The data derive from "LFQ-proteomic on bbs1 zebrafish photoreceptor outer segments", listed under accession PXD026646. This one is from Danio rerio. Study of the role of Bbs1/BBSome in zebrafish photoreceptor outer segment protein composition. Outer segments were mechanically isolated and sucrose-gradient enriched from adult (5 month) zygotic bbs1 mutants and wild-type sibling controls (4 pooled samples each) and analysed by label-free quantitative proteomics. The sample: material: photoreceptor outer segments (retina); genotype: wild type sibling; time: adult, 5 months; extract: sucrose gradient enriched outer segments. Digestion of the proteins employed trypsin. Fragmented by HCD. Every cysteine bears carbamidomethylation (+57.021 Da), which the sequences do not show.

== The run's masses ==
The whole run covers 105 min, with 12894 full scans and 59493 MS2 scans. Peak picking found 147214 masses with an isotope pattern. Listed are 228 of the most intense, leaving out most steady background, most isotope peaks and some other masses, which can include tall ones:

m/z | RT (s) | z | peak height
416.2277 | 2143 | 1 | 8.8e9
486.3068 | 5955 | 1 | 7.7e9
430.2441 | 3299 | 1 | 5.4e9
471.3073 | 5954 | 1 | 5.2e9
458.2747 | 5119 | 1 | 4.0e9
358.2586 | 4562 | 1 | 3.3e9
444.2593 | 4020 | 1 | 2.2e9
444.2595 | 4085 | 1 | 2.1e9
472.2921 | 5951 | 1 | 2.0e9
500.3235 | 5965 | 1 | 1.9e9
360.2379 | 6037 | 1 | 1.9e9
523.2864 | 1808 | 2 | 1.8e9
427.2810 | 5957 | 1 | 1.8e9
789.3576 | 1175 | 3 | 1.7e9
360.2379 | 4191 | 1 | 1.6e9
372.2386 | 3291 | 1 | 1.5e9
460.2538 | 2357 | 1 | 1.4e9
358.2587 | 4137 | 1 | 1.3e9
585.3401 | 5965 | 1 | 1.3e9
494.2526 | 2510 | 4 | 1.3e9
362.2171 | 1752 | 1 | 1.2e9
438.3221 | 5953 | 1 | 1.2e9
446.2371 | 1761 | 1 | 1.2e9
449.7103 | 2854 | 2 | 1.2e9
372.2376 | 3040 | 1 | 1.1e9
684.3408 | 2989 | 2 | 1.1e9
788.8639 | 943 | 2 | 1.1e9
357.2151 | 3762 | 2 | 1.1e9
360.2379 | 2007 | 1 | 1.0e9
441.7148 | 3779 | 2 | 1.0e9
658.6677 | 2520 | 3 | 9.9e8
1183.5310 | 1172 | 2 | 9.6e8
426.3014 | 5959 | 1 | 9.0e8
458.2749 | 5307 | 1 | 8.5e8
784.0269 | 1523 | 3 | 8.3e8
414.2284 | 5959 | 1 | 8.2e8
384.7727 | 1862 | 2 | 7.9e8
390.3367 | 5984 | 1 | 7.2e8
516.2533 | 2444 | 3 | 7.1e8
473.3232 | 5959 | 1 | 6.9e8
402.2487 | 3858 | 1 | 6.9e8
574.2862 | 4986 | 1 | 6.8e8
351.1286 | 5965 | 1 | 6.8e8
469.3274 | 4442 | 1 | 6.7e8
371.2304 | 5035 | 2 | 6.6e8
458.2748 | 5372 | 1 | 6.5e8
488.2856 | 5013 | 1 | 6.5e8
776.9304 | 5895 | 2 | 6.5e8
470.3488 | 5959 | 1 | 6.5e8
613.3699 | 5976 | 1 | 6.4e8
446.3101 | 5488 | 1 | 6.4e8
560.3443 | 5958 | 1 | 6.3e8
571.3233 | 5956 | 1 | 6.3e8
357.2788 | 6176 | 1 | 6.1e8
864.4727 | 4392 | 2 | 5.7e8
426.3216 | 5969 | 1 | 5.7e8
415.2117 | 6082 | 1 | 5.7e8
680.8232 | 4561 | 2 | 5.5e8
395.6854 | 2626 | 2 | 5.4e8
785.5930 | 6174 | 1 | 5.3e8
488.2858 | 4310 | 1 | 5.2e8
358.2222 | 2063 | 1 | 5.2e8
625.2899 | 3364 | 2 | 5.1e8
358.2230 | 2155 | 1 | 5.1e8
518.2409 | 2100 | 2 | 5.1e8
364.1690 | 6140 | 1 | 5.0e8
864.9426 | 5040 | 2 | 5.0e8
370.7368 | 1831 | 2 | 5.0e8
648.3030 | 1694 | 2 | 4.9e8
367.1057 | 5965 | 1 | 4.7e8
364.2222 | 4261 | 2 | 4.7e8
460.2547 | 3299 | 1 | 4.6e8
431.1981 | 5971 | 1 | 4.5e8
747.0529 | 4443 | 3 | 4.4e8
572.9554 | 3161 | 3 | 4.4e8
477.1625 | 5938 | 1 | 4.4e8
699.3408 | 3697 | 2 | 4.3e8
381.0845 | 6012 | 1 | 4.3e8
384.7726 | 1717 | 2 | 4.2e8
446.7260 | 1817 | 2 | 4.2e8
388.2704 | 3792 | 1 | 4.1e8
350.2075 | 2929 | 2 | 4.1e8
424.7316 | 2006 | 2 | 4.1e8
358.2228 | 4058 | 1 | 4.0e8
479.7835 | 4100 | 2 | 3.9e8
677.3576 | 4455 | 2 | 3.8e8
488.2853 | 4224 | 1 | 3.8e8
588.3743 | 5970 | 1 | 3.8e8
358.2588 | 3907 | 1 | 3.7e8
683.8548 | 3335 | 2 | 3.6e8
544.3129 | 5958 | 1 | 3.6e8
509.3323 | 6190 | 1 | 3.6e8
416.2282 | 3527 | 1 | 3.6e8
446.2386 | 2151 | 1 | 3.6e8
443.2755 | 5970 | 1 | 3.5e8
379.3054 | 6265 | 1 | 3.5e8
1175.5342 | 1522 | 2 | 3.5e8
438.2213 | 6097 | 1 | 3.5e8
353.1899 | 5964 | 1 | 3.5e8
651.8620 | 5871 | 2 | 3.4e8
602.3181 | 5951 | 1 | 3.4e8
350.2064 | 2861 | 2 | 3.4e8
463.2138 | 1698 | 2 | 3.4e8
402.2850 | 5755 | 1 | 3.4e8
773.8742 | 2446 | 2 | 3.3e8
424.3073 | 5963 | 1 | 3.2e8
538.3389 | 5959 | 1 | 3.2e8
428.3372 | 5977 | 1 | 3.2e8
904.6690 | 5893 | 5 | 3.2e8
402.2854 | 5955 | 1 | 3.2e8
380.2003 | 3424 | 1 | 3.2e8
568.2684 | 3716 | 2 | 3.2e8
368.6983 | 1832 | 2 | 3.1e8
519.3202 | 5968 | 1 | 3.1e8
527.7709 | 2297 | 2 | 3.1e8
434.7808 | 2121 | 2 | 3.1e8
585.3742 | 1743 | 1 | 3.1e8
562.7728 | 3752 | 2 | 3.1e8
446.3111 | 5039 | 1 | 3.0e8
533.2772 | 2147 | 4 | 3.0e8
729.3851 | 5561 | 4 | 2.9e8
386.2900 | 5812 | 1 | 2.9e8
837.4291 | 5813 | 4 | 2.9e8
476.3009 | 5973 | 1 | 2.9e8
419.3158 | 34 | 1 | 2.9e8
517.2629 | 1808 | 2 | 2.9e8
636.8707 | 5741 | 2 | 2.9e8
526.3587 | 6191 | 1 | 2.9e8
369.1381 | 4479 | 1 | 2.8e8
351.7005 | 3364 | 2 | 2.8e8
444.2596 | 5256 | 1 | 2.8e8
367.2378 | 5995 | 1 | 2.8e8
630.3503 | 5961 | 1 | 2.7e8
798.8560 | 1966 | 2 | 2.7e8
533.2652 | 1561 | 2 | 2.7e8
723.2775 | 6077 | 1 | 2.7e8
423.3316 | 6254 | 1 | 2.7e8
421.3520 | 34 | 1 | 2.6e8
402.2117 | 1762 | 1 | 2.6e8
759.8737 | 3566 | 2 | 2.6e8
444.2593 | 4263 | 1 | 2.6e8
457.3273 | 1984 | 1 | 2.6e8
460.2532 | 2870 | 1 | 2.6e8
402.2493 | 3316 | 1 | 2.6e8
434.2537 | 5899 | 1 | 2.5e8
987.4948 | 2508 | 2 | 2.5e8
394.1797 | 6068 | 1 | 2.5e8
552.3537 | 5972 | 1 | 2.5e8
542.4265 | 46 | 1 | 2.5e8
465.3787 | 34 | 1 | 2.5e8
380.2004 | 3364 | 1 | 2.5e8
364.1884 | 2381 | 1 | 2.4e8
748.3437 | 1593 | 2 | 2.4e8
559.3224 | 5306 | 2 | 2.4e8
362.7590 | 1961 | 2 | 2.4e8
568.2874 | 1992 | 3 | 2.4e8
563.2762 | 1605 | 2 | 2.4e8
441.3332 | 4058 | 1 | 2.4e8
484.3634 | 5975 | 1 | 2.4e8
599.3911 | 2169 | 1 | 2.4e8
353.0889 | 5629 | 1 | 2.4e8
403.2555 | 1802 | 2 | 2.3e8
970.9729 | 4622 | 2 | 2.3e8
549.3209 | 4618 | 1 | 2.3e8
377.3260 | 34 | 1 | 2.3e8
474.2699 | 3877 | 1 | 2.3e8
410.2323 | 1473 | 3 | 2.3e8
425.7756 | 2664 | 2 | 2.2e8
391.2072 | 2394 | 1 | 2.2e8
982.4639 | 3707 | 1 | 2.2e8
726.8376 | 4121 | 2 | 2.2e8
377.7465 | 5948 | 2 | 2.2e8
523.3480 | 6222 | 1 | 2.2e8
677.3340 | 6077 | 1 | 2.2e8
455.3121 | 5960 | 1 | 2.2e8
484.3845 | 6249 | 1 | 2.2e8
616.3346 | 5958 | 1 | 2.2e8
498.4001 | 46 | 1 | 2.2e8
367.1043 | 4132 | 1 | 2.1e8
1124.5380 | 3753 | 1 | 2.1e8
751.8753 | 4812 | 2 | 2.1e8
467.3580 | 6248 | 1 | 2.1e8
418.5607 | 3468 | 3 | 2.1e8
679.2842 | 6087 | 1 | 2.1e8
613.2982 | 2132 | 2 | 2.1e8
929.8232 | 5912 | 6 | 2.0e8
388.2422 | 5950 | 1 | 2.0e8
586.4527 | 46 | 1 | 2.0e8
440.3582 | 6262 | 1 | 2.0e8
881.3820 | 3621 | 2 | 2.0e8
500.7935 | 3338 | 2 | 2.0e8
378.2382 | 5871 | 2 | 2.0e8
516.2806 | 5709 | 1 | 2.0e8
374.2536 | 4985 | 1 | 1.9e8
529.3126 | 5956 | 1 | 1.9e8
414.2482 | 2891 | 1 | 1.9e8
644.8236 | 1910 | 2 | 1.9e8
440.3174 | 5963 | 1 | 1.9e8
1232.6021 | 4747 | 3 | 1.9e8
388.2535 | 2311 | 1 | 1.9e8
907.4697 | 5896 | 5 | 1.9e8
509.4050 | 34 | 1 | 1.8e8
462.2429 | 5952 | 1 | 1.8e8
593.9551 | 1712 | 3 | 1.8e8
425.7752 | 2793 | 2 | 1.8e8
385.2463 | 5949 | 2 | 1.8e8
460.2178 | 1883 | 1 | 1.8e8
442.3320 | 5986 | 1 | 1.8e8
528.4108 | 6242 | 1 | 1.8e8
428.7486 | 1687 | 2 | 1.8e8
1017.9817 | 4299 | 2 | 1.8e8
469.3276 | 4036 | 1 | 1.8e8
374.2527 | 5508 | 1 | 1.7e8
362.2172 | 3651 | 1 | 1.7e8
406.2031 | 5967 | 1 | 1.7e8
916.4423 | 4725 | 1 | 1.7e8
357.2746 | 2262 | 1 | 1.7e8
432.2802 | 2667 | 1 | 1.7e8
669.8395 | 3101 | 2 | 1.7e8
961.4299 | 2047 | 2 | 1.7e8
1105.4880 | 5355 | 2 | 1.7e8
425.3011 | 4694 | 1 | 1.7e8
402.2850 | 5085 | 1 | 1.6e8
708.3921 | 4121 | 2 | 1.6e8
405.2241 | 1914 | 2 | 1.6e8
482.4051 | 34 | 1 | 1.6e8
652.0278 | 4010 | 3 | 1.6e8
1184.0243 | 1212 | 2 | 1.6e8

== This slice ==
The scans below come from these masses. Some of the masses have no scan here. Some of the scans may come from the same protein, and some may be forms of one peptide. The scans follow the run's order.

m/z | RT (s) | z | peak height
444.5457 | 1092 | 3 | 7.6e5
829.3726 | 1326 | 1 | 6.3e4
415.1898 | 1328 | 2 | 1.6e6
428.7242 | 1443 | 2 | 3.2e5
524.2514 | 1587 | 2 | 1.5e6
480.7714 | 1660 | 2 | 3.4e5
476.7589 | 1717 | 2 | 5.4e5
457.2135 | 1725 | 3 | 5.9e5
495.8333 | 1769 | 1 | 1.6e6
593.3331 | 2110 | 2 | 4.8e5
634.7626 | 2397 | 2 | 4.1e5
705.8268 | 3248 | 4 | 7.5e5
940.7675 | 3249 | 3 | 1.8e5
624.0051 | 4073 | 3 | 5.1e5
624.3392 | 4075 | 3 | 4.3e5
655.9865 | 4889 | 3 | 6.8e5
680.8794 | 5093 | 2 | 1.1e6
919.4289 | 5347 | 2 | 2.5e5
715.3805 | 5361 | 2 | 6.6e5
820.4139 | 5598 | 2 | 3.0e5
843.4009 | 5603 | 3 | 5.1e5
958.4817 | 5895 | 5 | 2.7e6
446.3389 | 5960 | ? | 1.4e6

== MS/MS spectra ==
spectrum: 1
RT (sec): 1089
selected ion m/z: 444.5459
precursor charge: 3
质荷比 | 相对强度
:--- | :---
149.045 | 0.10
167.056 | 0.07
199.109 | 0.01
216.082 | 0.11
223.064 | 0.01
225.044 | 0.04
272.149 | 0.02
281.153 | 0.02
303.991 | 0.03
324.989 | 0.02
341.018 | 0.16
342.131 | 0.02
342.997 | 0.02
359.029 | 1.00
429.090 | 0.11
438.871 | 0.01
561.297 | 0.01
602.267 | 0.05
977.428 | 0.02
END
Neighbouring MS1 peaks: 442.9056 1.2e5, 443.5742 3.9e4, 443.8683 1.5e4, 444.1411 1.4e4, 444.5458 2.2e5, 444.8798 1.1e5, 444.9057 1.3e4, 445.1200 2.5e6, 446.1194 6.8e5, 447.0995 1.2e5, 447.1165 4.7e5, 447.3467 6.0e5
Rank 1: KPEDWDEREK (confidence 0.90)
From: Calreticulin (calr, F1Q8W8)
Ion assignments: {"272.149": "y4-H2O²⁺", "281.153": "y4²⁺", "438.871": "precursor-NH3³⁺", "561.297": "y4", "602.267": "y9²⁺", "977.428": "y7"}

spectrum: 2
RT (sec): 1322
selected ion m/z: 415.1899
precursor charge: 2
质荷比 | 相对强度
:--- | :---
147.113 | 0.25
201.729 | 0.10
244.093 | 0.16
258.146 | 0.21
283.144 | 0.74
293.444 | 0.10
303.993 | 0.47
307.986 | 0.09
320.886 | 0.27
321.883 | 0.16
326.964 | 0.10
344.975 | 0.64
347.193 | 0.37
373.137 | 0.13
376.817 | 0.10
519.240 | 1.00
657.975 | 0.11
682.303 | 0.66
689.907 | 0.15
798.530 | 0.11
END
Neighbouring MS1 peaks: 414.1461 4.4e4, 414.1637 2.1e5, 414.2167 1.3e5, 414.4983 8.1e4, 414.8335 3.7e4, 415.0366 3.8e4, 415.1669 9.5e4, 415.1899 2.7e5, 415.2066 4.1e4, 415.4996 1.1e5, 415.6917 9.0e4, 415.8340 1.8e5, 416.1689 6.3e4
Rank 1: FYGDAEK (confidence 0.95)
From: Calreticulin (calr, F1Q8W8)
Ion assignments: {"147.113": "y1", "244.093": "int(GDA)", "258.146": "y2-H2O", "283.144": "a2", "347.193": "y3", "373.137": "int(GDAE)", "519.240": "y5", "682.303": "y6"}

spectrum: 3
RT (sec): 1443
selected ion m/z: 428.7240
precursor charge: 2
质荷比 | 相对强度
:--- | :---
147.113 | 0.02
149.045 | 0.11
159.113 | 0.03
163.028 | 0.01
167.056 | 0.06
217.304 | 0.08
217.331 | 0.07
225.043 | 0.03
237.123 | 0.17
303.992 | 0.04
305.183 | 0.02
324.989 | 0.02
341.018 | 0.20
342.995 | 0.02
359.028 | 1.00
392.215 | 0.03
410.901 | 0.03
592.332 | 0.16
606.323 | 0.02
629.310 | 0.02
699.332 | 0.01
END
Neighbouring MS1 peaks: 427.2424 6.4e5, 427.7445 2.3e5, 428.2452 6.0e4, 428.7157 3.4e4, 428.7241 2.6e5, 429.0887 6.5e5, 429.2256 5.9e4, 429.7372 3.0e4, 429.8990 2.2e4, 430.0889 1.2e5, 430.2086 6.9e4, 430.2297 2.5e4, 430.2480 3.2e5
Rank 1: TYSISGTK (confidence 0.98)
From: Glutaryl-CoA dehydrogenase, mitochondrial (gcdha, Q6P3I8)
Ion assignments: {"147.113": "y1", "237.123": "a2", "305.183": "y3", "392.215": "y4", "592.332": "y6"}

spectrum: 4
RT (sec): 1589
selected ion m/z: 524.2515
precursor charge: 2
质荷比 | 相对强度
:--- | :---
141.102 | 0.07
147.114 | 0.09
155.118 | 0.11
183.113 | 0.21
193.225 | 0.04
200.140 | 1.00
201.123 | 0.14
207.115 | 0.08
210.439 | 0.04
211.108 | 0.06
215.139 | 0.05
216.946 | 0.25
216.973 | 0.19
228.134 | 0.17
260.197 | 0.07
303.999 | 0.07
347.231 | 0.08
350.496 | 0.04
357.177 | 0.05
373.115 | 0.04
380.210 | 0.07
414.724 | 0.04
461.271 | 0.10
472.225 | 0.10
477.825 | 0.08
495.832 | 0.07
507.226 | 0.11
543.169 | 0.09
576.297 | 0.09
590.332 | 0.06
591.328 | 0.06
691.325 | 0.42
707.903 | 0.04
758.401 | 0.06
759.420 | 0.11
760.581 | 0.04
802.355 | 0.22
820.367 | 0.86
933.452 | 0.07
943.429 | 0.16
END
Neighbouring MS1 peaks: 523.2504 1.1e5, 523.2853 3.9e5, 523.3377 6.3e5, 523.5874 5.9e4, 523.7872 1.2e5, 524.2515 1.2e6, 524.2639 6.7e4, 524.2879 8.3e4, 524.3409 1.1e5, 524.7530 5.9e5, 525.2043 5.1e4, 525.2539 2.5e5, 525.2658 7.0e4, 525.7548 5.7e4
Rank 1: NLEDDNSLK (confidence 0.99)
From: Aquaporin-9b (aqp9b, D5FFZ1)
Ion assignments: {"147.114": "y1", "183.113": "int(SL-H2O)", "200.140": "a2", "201.123": "int(SL)", "211.108": "b2-NH3", "228.134": "b2", "260.197": "y2", "347.231": "y3", "357.177": "b3", "461.271": "y4", "576.297": "y5", "691.325": "y6", "802.355": "y7-H2O", "820.367": "y7", "933.452": "y8"}

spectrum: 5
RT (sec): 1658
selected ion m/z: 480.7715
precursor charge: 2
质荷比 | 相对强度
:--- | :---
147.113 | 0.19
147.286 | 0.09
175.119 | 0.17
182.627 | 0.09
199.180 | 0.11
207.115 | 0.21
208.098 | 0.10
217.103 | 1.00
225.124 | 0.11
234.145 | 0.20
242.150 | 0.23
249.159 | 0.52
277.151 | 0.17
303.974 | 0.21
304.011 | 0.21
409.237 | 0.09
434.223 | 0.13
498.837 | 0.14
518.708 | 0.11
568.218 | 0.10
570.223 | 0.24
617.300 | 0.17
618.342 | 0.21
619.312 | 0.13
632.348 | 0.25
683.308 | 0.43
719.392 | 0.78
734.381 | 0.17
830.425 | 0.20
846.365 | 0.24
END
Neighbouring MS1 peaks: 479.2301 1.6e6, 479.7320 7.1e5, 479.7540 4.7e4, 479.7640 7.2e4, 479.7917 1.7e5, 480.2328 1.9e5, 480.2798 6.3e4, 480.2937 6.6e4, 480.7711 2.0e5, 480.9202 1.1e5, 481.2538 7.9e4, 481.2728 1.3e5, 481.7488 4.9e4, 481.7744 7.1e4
Rank 1: LQTALAESK (confidence 0.99)
From: Synaptosomal-associated protein 29 isoform X1 (snap29, A0AC58G757)
Ion assignments: {"147.113": "y1", "225.124": "b2-NH3", "234.145": "y2", "242.150": "b2", "434.223": "y4", "618.342": "y6", "719.392": "y7", "830.425": "y8-NH3"}

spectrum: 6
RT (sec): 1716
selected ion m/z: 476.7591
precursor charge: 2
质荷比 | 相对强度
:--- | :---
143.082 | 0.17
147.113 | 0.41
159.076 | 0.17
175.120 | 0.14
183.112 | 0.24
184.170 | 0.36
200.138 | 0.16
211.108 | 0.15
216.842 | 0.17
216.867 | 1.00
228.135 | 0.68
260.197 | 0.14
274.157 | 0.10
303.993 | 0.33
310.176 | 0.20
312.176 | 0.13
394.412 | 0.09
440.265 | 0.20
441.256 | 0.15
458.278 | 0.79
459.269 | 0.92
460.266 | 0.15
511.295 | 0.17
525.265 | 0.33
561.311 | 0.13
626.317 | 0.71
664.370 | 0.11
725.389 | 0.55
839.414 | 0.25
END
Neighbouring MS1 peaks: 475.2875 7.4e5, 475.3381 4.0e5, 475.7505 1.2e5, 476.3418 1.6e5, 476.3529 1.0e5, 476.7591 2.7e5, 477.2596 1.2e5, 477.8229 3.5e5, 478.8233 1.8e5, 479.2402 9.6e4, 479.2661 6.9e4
Rank 1: LNVTSQYK (confidence 0.98)
From: Phospholipid-transporting ATPase (atp8a2, A0AB32TK55)
Ion assignments: {"147.113": "y1", "200.138": "a2", "211.108": "b2-NH3", "228.135": "b2", "310.176": "y2", "525.265": "y4", "626.317": "y5", "725.389": "y6", "839.414": "y7"}

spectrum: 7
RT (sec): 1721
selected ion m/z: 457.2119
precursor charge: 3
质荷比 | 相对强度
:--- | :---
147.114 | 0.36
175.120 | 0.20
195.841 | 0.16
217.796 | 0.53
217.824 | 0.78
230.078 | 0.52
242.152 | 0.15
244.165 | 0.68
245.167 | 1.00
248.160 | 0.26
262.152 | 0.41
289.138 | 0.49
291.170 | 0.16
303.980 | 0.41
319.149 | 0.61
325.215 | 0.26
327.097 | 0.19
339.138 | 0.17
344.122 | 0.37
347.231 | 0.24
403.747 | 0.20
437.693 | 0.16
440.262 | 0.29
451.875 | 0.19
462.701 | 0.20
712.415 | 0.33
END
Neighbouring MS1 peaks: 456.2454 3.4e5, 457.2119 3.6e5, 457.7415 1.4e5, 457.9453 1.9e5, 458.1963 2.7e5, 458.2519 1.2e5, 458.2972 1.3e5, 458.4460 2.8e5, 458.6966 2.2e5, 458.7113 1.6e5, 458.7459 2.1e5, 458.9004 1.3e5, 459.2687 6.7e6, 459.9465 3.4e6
Rank 1: unassigned

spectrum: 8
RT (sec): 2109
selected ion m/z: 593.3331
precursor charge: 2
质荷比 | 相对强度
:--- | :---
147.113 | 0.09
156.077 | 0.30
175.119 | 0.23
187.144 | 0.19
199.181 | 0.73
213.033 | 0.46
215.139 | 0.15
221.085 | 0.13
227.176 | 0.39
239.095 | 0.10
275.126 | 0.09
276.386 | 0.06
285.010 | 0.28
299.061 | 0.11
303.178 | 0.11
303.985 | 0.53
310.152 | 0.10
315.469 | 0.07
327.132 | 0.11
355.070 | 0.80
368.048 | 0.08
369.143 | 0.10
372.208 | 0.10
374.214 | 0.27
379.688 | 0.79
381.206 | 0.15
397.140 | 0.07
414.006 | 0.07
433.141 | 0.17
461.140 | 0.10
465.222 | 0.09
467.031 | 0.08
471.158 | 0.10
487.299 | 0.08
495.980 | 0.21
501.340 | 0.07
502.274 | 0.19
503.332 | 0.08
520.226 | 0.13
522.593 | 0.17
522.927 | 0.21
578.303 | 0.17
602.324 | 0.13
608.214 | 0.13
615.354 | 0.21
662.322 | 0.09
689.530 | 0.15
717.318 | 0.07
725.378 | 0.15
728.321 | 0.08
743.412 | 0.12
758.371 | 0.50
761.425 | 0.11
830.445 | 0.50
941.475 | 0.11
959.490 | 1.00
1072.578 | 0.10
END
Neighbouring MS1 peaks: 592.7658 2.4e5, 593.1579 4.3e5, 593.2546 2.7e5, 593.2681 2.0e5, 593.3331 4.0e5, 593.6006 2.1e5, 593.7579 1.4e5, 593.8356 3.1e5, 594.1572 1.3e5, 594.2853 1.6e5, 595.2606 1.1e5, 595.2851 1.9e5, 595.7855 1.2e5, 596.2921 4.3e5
Rank 1: LLESQLQAQR (confidence 0.99)
From: Unconventional myosin-Va (myo5aa, A0AB32TCA0)
Ion assignments: {"175.119": "y1", "199.181": "a2", "227.176": "b2", "303.178": "y2", "372.208": "y6²⁺", "374.214": "y3", "502.274": "y4", "615.354": "y5", "743.412": "y6", "830.445": "y7", "941.475": "y8-H2O", "959.490": "y8", "1072.578": "y9"}

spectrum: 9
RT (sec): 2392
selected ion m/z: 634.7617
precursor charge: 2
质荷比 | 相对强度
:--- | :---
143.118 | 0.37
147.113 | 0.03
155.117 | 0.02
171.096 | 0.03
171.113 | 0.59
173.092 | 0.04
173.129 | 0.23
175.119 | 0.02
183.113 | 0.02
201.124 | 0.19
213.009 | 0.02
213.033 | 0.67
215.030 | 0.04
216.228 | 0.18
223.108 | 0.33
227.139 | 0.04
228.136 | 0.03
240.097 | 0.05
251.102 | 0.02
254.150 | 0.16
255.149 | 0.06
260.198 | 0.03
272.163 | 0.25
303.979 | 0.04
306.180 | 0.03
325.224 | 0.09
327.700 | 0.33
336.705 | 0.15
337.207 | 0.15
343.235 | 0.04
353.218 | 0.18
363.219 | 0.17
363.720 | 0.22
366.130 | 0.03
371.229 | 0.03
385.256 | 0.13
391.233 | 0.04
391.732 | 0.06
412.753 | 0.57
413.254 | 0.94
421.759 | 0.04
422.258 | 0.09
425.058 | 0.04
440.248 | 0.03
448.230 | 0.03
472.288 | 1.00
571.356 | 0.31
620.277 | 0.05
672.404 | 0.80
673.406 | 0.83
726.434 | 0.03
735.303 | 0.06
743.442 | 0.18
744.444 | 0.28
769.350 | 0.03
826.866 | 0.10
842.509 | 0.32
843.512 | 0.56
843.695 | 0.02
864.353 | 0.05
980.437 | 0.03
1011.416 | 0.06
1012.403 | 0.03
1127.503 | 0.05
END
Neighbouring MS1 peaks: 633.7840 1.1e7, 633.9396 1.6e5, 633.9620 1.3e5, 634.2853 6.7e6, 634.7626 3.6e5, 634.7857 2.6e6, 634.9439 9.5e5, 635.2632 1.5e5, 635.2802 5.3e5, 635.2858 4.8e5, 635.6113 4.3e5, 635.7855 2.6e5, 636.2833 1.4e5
Rank 1: EQFEDGDSWR (confidence 0.90)
From: Calreticulin (calr, F1Q8W8)
Ion assignments: {"175.119": "y1", "240.097": "b2-H2O", "448.230": "y3", "620.277": "y5", "735.303": "y6", "864.353": "y7", "1011.416": "y8"}

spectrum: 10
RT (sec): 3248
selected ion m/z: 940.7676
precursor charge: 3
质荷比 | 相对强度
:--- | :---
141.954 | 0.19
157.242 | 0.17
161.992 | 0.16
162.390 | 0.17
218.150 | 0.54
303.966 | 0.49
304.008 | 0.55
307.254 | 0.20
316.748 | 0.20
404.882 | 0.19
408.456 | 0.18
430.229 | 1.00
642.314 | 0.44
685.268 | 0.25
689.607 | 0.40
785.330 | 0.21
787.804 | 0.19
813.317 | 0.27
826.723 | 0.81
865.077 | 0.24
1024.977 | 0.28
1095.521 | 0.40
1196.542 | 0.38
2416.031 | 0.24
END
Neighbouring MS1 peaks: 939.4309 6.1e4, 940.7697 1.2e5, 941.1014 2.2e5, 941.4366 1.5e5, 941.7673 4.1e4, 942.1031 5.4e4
Rank 1: IDDPEDQKPEEWDKPENIPDPDAK (confidence 0.90)
From: Calreticulin (calr, F1Q8W8)
Ion assignments: {"218.150": "y2", "430.229": "y4", "642.314": "y6", "685.268": "b6", "785.330": "a7", "813.317": "b7", "1095.521": "y10"}

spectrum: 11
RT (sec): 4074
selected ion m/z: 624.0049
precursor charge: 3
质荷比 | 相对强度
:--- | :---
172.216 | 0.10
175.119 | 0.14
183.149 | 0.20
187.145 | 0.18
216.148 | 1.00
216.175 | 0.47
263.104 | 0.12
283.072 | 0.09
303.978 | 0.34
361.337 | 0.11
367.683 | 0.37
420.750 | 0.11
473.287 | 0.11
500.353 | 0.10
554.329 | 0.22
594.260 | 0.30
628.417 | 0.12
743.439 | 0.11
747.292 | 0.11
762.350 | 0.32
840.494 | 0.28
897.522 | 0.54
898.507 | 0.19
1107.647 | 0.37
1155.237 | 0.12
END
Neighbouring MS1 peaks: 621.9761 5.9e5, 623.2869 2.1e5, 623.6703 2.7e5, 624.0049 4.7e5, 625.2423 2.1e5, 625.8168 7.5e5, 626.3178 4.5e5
Rank 1: LDNHNPAPLGPDQVLLR as its M+1 isotope (confidence 0.99)
From: Phospholipid-transporting ATPase (atp8a2, A0AB32TK55)
Ion assignments: {"175.119": "y1", "420.750": "y7²⁺", "500.353": "y4", "554.329": "y10²⁺", "594.260": "b5", "628.417": "y5", "743.439": "y6", "762.350": "b7", "840.494": "y7", "897.522": "y8", "1107.647": "y10"}

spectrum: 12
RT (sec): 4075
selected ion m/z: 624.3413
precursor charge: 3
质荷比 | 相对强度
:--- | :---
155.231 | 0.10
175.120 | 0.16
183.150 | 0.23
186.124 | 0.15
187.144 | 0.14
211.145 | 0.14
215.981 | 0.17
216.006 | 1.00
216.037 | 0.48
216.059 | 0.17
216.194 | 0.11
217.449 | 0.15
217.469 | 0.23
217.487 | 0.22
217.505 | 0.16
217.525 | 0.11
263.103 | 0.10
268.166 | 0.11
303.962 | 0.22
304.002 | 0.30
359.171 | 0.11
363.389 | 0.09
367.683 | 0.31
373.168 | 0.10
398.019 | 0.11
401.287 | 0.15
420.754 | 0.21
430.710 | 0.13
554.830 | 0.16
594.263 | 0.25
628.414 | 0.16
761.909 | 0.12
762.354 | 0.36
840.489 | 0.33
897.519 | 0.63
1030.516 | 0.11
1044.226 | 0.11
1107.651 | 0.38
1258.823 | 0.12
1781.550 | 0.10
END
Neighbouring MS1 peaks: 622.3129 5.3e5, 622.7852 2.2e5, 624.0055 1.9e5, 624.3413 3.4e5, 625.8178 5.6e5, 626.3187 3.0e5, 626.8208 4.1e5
Rank 1: LDNHNPAPLGPDQVLLR as its M+2 isotope (confidence 0.90)
From: Phospholipid-transporting ATPase (atp8a2, A0AB32TK55)
Ion assignments: {"175.120": "y1", "268.166": "int(PLG)", "373.168": "b7-NH3²⁺", "401.287": "y3", "420.754": "y7²⁺", "594.263": "b5", "628.414": "y5", "762.354": "b7", "840.489": "y7", "897.519": "y8", "1107.651": "y10"}

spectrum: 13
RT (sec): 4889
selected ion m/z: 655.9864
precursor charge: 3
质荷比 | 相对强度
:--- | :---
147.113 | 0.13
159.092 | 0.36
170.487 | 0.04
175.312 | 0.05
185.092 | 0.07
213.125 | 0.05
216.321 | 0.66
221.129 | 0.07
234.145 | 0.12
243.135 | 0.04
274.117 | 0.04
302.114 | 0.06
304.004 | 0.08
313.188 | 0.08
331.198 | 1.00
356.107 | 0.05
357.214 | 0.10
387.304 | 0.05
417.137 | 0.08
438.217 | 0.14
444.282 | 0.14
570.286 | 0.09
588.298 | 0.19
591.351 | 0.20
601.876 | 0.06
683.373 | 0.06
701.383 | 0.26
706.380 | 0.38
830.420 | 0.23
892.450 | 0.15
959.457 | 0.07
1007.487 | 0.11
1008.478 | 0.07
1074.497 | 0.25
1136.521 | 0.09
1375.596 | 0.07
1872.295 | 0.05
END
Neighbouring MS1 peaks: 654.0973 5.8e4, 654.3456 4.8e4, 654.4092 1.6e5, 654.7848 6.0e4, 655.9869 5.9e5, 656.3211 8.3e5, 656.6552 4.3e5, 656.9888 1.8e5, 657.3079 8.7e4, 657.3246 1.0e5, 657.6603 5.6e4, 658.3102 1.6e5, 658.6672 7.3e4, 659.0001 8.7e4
Rank 1: KVESGSLEEDWDFLPSK (confidence 0.99)
From: Calreticulin (calr, F1Q8W8)
Ion assignments: {"147.113": "y1", "159.092": "imm. W", "185.092": "int(PS)", "234.145": "y2", "243.135": "int(LE)", "274.117": "int(DW-CO)", "302.114": "int(DW)", "313.188": "y3-H2O", "331.198": "y3", "357.214": "b3", "417.137": "int(DWD)", "438.217": "y7-NH3²⁺", "444.282": "y4", "570.286": "b6-H2O", "588.298": "b6", "591.351": "y5", "683.373": "b7-H2O", "701.383": "b7", "706.380": "y6", "830.420": "b8", "892.450": "y7", "959.457": "b9", "1007.487": "y8", "1074.497": "b10", "1136.521": "y9", "1375.596": "b12"}

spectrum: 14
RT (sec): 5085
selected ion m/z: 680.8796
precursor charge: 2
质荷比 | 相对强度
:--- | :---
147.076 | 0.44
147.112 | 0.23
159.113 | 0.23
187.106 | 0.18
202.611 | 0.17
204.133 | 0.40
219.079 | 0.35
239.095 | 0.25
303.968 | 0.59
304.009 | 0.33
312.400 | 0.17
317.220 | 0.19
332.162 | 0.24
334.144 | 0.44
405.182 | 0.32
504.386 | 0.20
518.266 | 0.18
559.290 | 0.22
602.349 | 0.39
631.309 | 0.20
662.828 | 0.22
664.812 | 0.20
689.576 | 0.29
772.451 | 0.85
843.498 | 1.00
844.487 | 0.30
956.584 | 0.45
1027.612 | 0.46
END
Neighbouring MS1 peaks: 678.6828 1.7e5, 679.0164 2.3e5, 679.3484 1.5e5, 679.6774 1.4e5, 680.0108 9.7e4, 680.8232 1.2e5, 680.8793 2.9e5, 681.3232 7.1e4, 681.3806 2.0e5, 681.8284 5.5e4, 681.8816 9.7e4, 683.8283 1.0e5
Rank 1: SVM[Oxidation]ALAGIGEVLGK (confidence 0.99)
From: Barrier-to-autointegration factor (banf1, Q6P026)
Ion assignments: {"147.112": "y1", "159.113": "a2", "187.106": "b2", "204.133": "y2", "219.079": "int(M[Oxidation]A)", "317.220": "y3", "332.162": "int(M[Oxidation]AL)", "334.144": "b3", "405.182": "b4", "518.266": "b5", "602.349": "y6", "772.451": "y8", "843.498": "y9", "956.584": "y10", "1027.612": "y11"}

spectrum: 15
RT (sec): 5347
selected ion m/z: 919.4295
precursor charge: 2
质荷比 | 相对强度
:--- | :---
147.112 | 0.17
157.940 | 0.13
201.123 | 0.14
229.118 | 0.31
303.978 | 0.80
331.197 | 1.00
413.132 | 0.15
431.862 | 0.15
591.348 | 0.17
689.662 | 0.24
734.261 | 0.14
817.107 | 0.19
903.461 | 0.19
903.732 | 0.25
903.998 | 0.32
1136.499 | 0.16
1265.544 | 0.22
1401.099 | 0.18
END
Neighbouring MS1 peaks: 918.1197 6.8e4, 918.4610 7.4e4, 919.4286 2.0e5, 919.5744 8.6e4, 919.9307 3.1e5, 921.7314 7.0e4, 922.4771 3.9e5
Relative to scan 13, this peptide measures about 128.09 Da lighter. Recurring here: scan 13's y1, y3 and y5. Moved by the same mass: that scan's b3 to 229.118 (b2 here).
Rank 1: VESGSLEEDWDFLPSK (confidence 0.90)
From: Calreticulin (calr, F1Q8W8)
Ion assignments: {"147.112": "y1", "201.123": "a2", "229.118": "b2", "331.197": "y3", "591.348": "y5"}

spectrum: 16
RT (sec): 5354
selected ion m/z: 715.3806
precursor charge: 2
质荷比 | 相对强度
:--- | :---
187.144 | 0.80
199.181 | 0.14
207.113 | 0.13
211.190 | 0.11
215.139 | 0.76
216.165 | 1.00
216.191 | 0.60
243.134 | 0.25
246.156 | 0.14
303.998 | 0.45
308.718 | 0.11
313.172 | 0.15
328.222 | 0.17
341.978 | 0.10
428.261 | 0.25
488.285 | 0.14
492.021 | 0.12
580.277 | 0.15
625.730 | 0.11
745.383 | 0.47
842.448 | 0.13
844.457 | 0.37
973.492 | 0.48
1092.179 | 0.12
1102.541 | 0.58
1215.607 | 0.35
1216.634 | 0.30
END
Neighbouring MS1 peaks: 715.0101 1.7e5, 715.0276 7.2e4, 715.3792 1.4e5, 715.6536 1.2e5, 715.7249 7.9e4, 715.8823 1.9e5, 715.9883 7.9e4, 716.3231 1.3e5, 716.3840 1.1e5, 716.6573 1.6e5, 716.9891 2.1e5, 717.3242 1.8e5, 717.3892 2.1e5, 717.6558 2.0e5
Rank 1: TLLEEVQELEAR (confidence 0.99)
From: Phospholipid-transporting ATPase (atp8a2, A0AB32TK55)
Ion assignments: {"187.144": "a2", "215.139": "b2", "243.134": "int(LE)", "246.156": "y2", "328.222": "b3", "488.285": "y4", "745.383": "y6", "844.457": "y7", "973.492": "y8", "1102.541": "y9", "1215.607": "y10"}

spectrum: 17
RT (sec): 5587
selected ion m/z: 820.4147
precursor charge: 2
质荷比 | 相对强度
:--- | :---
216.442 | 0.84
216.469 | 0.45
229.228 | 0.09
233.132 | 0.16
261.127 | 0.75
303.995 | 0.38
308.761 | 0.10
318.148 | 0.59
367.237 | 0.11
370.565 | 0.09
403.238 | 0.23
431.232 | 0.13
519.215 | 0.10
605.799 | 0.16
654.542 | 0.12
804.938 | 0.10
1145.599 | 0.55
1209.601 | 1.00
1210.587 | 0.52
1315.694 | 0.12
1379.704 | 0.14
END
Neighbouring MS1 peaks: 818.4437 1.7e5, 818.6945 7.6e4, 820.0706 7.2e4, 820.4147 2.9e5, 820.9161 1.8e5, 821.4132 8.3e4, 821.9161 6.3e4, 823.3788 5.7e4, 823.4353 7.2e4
Rank 1: M[Oxidation]LGLPSAFDVM[Oxidation]LTGR (confidence 0.60) / something else (confidence 0.40)
From: Trifunctional enzyme subunit alpha, mitochondrial (hadhab, A3KMH5), if the peptide is right
Ion assignments: {"233.132": "a2", "261.127": "b2", "318.148": "b3", "367.237": "b4-CH4SO", "403.238": "a4", "431.232": "b4", "1145.599": "y11-CH4SO", "1209.601": "y11", "1315.694": "y13-CH4SO", "1379.704": "y13"}

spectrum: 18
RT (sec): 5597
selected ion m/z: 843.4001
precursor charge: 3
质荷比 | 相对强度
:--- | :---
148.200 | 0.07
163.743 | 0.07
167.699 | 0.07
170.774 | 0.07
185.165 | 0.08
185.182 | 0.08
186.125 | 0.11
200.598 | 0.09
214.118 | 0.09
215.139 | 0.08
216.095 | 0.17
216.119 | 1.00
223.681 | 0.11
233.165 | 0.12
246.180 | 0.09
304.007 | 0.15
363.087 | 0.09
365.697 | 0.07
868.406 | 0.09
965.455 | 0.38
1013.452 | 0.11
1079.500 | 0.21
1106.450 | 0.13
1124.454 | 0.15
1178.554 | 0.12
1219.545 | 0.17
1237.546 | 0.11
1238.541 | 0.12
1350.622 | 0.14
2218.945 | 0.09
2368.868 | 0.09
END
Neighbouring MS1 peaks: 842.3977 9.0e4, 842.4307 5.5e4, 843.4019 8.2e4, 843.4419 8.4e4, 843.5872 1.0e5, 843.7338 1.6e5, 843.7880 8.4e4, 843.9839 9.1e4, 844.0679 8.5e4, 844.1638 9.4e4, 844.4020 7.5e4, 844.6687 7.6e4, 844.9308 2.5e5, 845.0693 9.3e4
Rank 1: DDEYSHLYTLIVNPDNTYEVK (confidence 0.90)
From: Calreticulin (calr, F1Q8W8)
Ion assignments: {"246.180": "y2", "868.406": "y7", "965.455": "y8", "1079.500": "y9", "1106.450": "b9-H2O", "1124.454": "b9", "1237.546": "b10", "1238.541": "b10+i", "1350.622": "b11"}

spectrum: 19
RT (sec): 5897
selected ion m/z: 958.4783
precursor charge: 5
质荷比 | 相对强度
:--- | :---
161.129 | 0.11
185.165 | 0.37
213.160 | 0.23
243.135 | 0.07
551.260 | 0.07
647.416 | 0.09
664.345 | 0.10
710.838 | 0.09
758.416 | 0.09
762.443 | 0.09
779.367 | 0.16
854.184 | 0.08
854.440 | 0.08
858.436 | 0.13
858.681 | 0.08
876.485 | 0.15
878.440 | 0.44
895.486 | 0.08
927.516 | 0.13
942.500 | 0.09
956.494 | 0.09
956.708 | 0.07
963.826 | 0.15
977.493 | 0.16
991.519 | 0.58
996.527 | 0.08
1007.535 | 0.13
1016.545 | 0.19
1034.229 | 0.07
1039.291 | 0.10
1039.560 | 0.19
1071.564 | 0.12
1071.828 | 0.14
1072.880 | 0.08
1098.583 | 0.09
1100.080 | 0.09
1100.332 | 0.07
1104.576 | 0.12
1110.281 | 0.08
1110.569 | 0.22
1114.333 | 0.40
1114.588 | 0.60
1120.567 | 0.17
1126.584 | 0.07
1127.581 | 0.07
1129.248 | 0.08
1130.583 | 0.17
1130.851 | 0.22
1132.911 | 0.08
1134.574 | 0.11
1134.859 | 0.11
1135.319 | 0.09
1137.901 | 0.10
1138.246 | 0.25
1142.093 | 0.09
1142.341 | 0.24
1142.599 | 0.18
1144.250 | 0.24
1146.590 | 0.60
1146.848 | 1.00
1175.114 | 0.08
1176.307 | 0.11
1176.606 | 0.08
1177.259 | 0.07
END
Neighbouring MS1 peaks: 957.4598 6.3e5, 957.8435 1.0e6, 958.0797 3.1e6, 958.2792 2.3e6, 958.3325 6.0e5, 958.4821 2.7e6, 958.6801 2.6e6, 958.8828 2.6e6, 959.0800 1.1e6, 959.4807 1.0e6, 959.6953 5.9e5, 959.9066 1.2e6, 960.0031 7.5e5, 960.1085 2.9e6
Rank 1: no reliable match

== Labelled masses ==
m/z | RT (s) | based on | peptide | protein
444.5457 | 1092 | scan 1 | KPEDWDEREK | calr
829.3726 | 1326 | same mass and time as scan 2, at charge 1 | FYGDAEK | calr
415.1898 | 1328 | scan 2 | FYGDAEK | calr
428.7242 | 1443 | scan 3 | TYSISGTK | gcdha
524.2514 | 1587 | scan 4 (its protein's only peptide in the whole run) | NLEDDNSLK | aqp9b (rests on one peptide)
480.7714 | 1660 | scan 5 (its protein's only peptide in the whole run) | LQTALAESK | snap29 (rests on one peptide)
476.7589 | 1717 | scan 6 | LNVTSQYK | atp8a2
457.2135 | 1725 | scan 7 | unassigned | -
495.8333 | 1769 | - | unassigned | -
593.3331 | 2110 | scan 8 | LLESQLQAQR | myo5aa
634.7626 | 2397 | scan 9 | EQFEDGDSWR | calr
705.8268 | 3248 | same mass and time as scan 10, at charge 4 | IDDPEDQKPEEWDKPENIPDPDAK | calr
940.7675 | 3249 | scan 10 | IDDPEDQKPEEWDKPENIPDPDAK | calr
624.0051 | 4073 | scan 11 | LDNHNPAPLGPDQVLLR as its M+1 isotope | atp8a2
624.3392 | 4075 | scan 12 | LDNHNPAPLGPDQVLLR as its M+2 isotope | atp8a2
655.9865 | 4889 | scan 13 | KVESGSLEEDWDFLPSK | calr
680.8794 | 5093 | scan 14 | SVM[Oxidation]ALAGIGEVLGK | banf1
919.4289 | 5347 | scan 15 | VESGSLEEDWDFLPSK | calr
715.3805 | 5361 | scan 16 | TLLEEVQELEAR | atp8a2
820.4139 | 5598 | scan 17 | M[Oxidation]LGLPSAFDVM[Oxidation]LTGR (uncertain) | hadhab, if the peptide is right
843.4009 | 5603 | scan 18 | DDEYSHLYTLIVNPDNTYEVK | calr
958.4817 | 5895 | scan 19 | unassigned | -
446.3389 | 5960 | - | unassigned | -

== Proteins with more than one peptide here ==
- Scans 1, 2, 9, 10, 13, 15 and 18: 7 peptides of Calreticulin (calr, F1Q8W8). These scans cover residues 26-35, 57-63, 166-186, 191-207 and 216-249 of its 417 residues.
- Scans 6, 11, 12 and 16: 3 peptides of Phospholipid-transporting ATPase (atp8a2, A0AB32TK55). These scans cover residues 291-307, 638-645 and 1135-1146 of its 1223 residues.